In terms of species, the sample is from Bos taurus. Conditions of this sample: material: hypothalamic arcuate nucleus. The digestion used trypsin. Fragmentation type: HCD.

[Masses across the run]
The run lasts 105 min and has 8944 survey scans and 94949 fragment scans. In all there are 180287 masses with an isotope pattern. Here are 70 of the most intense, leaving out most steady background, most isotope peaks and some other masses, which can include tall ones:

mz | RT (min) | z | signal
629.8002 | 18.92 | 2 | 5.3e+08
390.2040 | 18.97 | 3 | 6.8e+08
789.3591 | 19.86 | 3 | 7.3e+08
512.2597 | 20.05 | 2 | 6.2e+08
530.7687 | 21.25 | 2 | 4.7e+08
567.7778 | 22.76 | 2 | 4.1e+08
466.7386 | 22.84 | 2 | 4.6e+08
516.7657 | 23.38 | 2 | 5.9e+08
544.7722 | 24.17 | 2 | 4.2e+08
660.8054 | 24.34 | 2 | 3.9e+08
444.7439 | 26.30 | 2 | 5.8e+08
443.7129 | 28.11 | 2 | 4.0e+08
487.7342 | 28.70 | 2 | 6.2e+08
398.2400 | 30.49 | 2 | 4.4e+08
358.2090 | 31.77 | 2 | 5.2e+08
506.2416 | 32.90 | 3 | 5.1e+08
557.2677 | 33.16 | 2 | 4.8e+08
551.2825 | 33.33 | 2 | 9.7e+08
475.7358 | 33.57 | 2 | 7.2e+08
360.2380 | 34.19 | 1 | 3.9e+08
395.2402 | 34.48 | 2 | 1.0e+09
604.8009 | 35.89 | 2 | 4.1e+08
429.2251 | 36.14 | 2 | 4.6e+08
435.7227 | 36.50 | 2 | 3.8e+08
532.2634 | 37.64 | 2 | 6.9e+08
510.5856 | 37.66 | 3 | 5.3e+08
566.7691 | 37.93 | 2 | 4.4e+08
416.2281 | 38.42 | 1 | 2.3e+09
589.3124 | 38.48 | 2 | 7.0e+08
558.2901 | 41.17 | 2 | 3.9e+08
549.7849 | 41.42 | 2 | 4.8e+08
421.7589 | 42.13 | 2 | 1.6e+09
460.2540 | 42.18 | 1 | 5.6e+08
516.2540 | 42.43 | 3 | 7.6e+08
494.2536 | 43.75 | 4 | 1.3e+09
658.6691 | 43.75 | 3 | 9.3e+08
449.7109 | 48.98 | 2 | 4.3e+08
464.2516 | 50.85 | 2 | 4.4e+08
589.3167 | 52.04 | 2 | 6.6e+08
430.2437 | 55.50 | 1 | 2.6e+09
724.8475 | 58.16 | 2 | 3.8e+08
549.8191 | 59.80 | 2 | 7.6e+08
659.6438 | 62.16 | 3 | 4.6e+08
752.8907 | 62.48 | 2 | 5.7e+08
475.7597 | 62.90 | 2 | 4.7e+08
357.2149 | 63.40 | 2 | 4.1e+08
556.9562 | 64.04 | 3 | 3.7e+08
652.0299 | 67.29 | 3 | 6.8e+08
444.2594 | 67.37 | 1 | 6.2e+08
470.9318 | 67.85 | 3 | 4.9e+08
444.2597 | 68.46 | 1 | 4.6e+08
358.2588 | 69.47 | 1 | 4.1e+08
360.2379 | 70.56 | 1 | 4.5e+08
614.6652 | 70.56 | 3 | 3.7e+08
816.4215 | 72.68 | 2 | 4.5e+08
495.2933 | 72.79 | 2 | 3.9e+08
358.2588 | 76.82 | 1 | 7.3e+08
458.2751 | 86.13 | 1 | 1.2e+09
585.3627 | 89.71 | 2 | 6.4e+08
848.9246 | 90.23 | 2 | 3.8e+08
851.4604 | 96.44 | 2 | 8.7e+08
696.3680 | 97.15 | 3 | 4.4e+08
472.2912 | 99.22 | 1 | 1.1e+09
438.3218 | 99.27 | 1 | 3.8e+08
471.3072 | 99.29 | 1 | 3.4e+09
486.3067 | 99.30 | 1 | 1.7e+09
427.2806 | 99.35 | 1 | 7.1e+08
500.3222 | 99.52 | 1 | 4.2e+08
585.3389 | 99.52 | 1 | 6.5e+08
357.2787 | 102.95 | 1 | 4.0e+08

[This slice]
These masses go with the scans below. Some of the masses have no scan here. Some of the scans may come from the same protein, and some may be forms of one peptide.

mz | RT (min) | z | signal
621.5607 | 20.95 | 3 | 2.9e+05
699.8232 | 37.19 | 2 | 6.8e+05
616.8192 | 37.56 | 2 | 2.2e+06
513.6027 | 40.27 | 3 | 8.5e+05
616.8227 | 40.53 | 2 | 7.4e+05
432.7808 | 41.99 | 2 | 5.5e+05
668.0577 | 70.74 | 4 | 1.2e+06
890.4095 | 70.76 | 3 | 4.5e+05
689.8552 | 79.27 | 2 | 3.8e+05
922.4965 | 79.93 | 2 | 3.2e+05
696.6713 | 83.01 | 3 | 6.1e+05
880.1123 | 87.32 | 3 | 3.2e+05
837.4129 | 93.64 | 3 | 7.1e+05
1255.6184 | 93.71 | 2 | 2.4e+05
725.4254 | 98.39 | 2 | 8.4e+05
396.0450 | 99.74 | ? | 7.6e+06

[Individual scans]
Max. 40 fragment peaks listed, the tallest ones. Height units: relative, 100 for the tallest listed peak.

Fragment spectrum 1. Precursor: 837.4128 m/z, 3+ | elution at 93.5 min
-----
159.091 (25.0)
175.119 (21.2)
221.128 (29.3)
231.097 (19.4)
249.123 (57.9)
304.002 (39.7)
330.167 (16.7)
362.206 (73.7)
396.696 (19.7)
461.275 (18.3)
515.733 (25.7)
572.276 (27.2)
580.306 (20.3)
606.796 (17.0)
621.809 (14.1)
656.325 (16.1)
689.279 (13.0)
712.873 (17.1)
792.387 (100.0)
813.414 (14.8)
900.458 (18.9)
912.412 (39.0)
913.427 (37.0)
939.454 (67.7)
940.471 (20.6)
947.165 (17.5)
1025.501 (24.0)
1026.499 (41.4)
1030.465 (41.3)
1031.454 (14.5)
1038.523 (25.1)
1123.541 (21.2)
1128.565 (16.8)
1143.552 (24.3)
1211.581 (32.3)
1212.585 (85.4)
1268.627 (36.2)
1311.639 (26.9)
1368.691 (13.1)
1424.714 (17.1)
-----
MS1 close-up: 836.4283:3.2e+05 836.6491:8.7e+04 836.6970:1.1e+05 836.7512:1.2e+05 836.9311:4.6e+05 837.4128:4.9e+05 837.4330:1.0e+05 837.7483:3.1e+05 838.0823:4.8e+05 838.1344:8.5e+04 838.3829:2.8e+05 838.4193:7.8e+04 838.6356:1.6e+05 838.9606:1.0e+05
ID: LTAQEAC[+57.0215]AQGLVTEVFPDGTFQK
Certainty: strong
Alternatives: none close
Labelled peaks: 580.306 (y5), 792.387 (y7), 396.696 (y7++), 939.454 (y8), 1038.523 (y9), 1268.627 (y11), 1030.465 (b10), 1143.552 (b11), 330.167 (int VTE)
Likely interfering peptide: TFLVWINEEDHLR, 2+, precursor 836.43. Ions: 175.119 (y1), 249.123 (b2), 362.206 (b3), 461.275 (b4), 912.412 (y7), 1025.501 (y8), 1211.581 (y9)

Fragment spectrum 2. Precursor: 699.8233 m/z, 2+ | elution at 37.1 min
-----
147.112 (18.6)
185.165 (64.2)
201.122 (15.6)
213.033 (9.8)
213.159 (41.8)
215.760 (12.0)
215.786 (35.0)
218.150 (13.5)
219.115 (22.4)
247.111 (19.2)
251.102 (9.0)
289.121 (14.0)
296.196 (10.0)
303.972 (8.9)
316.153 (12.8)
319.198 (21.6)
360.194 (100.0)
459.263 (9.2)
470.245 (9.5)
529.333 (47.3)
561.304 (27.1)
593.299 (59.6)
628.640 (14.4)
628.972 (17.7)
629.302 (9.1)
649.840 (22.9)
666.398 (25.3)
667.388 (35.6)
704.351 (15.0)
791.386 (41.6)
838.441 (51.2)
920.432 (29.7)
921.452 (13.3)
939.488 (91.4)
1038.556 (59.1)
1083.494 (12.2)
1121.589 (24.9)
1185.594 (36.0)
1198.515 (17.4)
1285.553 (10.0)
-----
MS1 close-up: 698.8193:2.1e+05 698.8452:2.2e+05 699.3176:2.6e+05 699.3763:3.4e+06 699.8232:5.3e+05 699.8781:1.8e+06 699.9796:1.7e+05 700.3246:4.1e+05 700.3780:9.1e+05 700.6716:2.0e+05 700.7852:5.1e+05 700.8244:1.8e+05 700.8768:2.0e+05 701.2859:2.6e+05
ID: LSDYESSEEAIR
Certainty: strong
Alternatives: none close
Labelled peaks: 704.351 (y6), 791.386 (y7), 920.432 (y8), 1083.494 (y9), 1198.515 (y10), 1285.553 (y11), 201.122 (b2), 316.153 (b3)

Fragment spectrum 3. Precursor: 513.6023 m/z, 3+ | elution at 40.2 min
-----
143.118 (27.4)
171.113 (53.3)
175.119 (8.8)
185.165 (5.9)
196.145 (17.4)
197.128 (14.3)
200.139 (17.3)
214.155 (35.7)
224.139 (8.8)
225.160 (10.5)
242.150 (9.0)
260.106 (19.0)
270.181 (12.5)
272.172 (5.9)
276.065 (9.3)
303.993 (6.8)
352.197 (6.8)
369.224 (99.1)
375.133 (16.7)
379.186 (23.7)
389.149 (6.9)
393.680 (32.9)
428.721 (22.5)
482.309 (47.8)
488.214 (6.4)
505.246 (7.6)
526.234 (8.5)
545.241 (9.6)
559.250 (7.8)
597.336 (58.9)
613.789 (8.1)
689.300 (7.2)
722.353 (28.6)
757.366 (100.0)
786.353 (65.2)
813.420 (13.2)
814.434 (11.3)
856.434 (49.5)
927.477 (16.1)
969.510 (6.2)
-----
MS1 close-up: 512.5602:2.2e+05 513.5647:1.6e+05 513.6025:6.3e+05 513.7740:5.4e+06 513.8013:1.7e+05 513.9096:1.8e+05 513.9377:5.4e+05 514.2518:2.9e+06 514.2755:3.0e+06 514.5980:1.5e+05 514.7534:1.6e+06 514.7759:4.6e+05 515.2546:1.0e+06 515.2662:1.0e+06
ID: NIDNLGVSGGSLHQK
Certainty: weak
Alternatives: none close
Labelled peaks: 969.510 (y10), 813.420 (b8), 200.139 (a2)

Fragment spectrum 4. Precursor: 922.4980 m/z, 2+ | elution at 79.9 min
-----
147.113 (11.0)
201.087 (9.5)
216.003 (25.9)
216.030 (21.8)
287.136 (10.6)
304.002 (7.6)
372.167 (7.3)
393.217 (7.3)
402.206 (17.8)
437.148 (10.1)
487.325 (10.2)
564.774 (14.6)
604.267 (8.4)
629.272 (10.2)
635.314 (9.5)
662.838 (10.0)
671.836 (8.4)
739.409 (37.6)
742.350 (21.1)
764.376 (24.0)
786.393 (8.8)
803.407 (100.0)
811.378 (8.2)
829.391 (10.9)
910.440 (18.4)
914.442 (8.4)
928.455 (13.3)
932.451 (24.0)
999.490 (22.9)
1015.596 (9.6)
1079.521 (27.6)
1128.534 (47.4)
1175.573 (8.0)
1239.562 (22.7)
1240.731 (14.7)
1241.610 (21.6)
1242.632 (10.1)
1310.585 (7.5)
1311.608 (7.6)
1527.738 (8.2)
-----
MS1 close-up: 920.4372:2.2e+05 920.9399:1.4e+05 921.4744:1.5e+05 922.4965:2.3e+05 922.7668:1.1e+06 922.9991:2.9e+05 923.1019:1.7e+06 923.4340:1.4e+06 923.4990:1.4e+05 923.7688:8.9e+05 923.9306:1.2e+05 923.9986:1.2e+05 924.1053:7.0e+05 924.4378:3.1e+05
ID: LVEM[+15.9949]DPQSGTGLIGLGIK
Certainty: weak
Alternatives: none close
Labelled peaks: 147.113 (y1), 487.325 (y5), 1240.731 (y13), 604.267 (b5)
Likely interfering peptide: AYHEQLSVAEITNAC[+57.0215]FEPANQM[+15.9949]VK, 3+, precursor 922.77. Ions: 372.167 (b3), 393.217 (y3), 629.272 (b5), 742.350 (b6), 803.407 (y7), 829.391 (b7), 928.455 (b8), 932.451 (y8), 999.490 (b9), 1079.521 (y9), 1128.534 (b10), 1239.562 (y10), 1310.585 (y11)

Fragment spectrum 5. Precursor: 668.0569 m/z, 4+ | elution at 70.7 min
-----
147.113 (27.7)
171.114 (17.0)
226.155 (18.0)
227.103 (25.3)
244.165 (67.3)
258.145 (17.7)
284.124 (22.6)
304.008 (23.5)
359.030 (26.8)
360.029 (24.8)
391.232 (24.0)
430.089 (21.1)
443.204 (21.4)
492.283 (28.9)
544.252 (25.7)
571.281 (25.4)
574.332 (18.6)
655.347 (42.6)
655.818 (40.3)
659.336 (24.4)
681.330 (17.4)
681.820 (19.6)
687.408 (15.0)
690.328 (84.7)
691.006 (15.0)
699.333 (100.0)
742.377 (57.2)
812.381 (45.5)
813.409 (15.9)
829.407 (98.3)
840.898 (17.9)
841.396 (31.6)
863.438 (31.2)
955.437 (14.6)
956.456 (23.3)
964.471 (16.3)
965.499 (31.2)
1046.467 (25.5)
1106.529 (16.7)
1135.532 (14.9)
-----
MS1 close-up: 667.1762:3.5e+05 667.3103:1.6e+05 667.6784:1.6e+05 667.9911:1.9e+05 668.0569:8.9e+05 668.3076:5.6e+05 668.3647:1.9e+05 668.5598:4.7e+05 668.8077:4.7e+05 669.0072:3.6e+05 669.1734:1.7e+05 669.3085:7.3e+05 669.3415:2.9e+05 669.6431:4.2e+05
ID: ASFHTPFSHLGQSPEGC[+57.0215]SSYTFPK
Certainty: very strong
Alternatives: none close
Labelled peaks: 147.113 (y1), 244.165 (y2), 391.232 (y3), 492.283 (y4), 655.347 (y5), 742.377 (y6), 829.407 (y7), 1046.467 (y9), 443.204 (b4), 544.252 (b5), 655.818 (b12++), 699.333 (b13++), 812.381 (b15++), 840.898 (b16++), 226.155 (y2-H2O), 690.328 (b13-H2O++), 171.114 (int LG), 227.103 (int PE), 284.124 (int PEG), 841.396 (b16++ M+1)

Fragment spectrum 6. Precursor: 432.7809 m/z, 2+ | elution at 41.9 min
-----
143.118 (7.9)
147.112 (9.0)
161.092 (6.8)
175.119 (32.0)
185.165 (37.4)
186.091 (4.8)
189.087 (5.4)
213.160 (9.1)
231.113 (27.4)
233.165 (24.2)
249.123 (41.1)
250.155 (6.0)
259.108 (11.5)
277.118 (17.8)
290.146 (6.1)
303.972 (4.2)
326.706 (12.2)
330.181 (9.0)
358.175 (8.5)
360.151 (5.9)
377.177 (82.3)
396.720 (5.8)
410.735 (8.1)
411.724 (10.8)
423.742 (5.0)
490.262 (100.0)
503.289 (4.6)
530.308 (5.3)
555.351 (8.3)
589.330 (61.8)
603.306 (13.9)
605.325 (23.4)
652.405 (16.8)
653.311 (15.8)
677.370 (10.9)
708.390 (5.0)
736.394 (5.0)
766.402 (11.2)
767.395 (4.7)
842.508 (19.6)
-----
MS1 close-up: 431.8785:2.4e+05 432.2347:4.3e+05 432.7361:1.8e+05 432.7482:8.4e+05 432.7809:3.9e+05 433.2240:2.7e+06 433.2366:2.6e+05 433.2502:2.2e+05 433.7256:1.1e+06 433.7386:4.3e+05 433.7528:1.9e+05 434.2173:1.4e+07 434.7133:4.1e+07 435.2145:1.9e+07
ID: IVPPPTLK
Certainty: weak
Alternatives: none close
Labelled peaks: 147.112 (y1), 555.351 (y5), 652.405 (y6), 326.706 (y6++), 213.160 (b2), 185.165 (a2)

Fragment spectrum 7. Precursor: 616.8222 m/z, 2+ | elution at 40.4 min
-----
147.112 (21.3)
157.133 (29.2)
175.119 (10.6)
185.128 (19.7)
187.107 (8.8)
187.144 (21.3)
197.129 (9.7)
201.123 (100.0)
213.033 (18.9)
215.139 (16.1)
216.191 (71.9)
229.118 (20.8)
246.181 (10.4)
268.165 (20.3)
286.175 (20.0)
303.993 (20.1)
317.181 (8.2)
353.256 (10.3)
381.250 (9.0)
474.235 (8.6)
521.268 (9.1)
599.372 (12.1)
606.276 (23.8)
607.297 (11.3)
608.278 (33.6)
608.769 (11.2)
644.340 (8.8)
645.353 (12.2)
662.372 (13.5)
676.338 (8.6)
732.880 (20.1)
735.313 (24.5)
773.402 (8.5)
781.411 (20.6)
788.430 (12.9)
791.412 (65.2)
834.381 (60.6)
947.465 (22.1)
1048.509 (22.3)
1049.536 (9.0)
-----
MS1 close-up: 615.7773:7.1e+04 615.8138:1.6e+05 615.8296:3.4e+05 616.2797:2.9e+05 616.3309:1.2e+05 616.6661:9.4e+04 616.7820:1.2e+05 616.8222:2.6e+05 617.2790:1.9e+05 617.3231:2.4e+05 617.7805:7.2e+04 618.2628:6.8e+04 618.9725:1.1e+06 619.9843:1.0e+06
ID: ALTIVESEQDK
Certainty: very strong
Alternatives: none close
Labelled peaks: 147.112 (y1), 606.276 (y5), 735.313 (y6), 834.381 (y7), 947.465 (y8), 474.235 (y8++), 1048.509 (y9), 185.128 (b2), 286.175 (b3), 268.165 (b3-H2O), 381.250 (b4-H2O), 157.133 (a2)

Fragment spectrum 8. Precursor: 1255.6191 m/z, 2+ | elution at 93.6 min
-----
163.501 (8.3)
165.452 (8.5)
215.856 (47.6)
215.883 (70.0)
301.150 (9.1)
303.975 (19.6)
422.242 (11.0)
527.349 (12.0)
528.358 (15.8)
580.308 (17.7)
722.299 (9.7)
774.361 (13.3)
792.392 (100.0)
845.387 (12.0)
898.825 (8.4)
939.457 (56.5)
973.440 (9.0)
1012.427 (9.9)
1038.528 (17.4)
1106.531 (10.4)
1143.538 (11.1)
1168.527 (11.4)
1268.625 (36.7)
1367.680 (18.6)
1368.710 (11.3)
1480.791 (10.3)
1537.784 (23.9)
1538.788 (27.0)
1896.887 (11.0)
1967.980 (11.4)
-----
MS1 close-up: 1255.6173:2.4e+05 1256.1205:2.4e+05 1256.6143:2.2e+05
Same neutral mass as scan 1, at another charge and at about the same time. The peaks in common include scan 1's b11, y5, y7, y8, y9 and y11.
ID: LTAQEAC[+57.0215]AQGLVTEVFPDGTFQK
Certainty: very strong
Alternatives: none close
Labelled peaks: 422.242 (y3), 580.308 (y5), 792.392 (y7), 939.457 (y8), 1038.528 (y9), 1268.625 (y11), 1367.680 (y12), 1480.791 (y13), 1537.784 (y14), 1896.887 (y17), 1967.980 (y18), 845.387 (b8), 973.440 (b9), 1143.538 (b11), 301.150 (int TAQ), 1538.788 (y14 M+1)

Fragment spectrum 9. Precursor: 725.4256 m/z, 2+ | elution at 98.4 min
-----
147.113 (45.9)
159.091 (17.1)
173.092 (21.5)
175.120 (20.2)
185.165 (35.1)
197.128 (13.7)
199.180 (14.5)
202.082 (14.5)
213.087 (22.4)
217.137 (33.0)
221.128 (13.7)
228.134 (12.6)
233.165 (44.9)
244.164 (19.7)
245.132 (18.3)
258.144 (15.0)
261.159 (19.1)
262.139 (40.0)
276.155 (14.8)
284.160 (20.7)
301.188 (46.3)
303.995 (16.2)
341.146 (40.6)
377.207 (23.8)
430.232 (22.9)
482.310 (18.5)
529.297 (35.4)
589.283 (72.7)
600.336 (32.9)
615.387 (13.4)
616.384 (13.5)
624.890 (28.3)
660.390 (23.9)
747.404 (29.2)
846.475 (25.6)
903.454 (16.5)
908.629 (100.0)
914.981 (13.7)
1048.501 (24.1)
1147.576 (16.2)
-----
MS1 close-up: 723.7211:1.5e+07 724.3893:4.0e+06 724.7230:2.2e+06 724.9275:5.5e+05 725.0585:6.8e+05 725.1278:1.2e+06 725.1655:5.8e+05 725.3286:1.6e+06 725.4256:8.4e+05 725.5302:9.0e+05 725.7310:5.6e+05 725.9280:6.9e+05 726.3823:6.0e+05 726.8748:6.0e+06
ID: SNPDQPAIILLLR
Certainty: strong
Alternatives: none close
Labelled peaks: 175.120 (y1), 908.629 (y8), 624.890 (y11++), 202.082 (b2), 616.384 (y11-NH3++)

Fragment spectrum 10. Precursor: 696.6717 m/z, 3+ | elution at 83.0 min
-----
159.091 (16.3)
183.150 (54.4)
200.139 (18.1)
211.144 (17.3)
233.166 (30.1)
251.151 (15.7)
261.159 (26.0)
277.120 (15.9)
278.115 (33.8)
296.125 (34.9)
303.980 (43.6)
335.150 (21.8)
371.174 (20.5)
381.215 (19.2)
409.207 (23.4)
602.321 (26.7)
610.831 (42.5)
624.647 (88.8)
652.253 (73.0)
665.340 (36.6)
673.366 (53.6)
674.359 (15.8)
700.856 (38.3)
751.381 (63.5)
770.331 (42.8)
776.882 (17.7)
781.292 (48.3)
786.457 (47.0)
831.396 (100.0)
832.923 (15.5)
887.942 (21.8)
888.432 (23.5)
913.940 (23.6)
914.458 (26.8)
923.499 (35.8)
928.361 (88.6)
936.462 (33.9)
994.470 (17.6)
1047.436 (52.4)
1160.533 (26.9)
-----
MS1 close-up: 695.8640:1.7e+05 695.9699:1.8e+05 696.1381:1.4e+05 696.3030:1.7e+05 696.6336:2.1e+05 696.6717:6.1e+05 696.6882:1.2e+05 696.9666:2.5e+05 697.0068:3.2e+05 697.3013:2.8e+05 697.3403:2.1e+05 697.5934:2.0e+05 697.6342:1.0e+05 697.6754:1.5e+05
ID: ESPLC[+57.0215]TAGWYHLAEAQVR
Certainty: very strong
Alternatives: none close
Labelled peaks: 602.321 (y5), 673.366 (y6), 786.457 (y7), 923.499 (y8), 665.340 (y11++), 700.856 (y12++), 751.381 (y13++), 831.396 (y14++), 887.942 (y15++), 936.462 (y16++), 624.647 (y16+++), 296.125 (b3-H2O), 409.207 (b4-H2O), 371.174 (int PLC[+57.0215]), 159.091 (imm. W)

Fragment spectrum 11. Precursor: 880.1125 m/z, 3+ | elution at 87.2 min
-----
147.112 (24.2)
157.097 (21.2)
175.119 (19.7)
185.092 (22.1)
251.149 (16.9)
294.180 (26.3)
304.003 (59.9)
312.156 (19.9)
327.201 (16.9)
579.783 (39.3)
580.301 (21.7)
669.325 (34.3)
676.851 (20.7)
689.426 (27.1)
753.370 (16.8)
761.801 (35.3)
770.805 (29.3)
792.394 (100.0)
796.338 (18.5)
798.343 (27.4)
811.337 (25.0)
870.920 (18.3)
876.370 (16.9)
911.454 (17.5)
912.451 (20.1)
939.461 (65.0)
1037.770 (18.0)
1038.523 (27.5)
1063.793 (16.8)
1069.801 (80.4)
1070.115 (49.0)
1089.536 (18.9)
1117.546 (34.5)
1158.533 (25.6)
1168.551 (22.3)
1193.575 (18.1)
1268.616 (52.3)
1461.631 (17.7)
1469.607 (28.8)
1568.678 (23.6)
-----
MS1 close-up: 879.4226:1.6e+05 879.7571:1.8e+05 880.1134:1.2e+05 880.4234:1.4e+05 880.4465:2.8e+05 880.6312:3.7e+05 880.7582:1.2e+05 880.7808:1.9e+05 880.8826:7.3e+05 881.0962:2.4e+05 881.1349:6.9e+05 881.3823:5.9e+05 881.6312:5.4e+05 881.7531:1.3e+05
Against scan 8, this peptide measures about 128.09 Da heavier. Recurring here: scan 8's y5, y7, y8, y9 and y11.
ID: KLTAQEAC[+57.0215]AQGLVTEVFPDGTFQK
Certainty: strong
Alternatives: none close
Labelled peaks: 147.112 (y1), 580.301 (y5), 792.394 (y7), 939.461 (y8), 1038.523 (y9), 1268.616 (y11), 579.783 (b11++), 676.851 (b13-H2O++)

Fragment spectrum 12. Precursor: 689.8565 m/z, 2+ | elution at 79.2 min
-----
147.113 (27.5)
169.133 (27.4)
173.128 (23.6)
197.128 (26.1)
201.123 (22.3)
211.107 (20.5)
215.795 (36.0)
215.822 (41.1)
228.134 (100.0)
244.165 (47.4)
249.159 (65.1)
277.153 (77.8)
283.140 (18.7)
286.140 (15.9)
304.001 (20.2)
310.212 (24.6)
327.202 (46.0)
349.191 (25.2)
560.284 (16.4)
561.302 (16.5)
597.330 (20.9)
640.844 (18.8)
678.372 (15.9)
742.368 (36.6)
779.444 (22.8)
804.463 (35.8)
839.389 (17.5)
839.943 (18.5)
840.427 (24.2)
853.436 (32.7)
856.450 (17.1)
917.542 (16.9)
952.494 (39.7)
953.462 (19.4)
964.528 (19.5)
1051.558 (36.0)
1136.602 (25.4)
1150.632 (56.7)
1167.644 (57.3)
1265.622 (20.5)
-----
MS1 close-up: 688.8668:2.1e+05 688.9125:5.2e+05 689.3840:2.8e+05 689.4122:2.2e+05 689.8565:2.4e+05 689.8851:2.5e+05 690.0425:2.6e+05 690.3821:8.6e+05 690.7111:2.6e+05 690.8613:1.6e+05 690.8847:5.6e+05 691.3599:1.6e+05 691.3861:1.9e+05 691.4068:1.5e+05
ID: IGDEGQGFLIAMK
Certainty: strong
Alternatives: none close
Labelled peaks: 147.113 (y1), 349.191 (y3), 779.444 (y7), 964.528 (y9), 1265.622 (y12), 286.140 (b3)
Likely interfering peptide: VQVVVTVLDYDK, 2+, precursor 689.39. Ions: 228.134 (b2), 327.202 (b3), 853.436 (y7), 952.494 (y8), 1150.632 (y10)

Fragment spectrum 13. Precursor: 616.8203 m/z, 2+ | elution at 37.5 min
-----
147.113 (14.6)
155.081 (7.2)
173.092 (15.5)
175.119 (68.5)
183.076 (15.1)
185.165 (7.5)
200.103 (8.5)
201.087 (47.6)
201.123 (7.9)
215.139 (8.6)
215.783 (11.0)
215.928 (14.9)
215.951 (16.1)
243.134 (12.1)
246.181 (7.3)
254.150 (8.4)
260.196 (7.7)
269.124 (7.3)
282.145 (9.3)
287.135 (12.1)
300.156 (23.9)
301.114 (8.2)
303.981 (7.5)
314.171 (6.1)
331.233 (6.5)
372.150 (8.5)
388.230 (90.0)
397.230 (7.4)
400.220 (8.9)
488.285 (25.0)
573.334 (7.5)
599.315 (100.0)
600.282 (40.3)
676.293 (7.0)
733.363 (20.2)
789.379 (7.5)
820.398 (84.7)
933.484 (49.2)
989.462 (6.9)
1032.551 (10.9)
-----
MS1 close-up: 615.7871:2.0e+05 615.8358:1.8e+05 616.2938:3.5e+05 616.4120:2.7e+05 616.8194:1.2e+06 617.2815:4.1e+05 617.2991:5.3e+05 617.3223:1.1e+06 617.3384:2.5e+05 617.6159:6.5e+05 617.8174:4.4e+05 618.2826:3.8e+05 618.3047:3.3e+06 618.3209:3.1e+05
ID: EAVLSC[+57.0215]NQALK
Certainty: very strong
Alternatives: none close
Labelled peaks: 147.113 (y1), 260.196 (y2), 331.233 (y3), 573.334 (y5), 733.363 (y6), 820.398 (y7), 933.484 (y8), 1032.551 (y9), 201.087 (b2), 300.156 (b3), 183.076 (b2-H2O), 282.145 (b3-H2O), 173.092 (a2)

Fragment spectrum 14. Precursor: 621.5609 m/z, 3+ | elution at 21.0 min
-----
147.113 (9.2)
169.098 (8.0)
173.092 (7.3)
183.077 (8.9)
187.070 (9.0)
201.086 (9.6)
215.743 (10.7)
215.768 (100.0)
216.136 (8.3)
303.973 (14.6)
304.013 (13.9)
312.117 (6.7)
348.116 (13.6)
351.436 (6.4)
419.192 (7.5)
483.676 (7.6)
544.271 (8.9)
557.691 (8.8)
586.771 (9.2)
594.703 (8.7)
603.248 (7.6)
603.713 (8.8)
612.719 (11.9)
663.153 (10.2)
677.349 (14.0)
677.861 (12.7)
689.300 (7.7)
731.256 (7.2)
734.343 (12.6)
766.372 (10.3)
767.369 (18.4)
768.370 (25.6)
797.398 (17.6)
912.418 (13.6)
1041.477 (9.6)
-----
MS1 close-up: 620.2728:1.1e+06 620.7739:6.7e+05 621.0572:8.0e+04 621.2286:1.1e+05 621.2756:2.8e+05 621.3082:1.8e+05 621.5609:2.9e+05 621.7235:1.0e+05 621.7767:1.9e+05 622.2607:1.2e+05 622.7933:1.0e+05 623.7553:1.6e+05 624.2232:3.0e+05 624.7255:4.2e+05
ID: unassigned

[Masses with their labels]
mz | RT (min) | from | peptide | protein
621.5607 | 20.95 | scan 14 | unknown | -
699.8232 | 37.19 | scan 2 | LSDYESSEEAIR | SKIC3
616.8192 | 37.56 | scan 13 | EAVLSC[+57.0215]NQALK | SKIC3
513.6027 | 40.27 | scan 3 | NIDNLGVSGGSLHQK (uncertain) | SKIC3, if the peptide is right
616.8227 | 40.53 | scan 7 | ALTIVESEQDK | SKIC3
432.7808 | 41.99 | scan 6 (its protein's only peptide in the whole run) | IVPPPTLK (only a guess) | TOX4, if the peptide is right (rests on one peptide)
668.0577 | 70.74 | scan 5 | ASFHTPFSHLGQSPEGC[+57.0215]SSYTFPK | ECI2
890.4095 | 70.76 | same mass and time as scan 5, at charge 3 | ASFHTPFSHLGQSPEGC[+57.0215]SSYTFPK | ECI2
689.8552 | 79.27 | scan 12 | IGDEGQGFLIAMK | ACAD8
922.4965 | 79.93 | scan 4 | LVEM[+15.9949]DPQSGTGLIGLGIK (uncertain) | SKIC3, if the peptide is right
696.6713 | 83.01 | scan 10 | ESPLC[+57.0215]TAGWYHLAEAQVR | SKIC3
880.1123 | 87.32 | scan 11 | KLTAQEAC[+57.0215]AQGLVTEVFPDGTFQK | ECI2
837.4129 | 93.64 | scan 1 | LTAQEAC[+57.0215]AQGLVTEVFPDGTFQK | ECI2
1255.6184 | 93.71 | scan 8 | LTAQEAC[+57.0215]AQGLVTEVFPDGTFQK | ECI2
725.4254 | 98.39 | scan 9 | SNPDQPAIILLLR | SKIC3
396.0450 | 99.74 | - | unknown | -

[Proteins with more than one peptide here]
- Scans 1, 5, 8 and 11: 3 peptides of Enoyl-CoA delta isomerase 2 (ECI2, F1MWY9). These scans cover residues 265-288 and 304-327 of its 393 residues.
- Scans 2, 7, 9, 10 and 13: 5 peptides of Superkiller complex protein 3 (SKIC3, A0A3Q1M8Y4). These scans cover residues 510-527, 533-543, 572-583, 1286-1296 and 1563-1575 of its 1772 residues. Scans 3 and 4 may belong here too.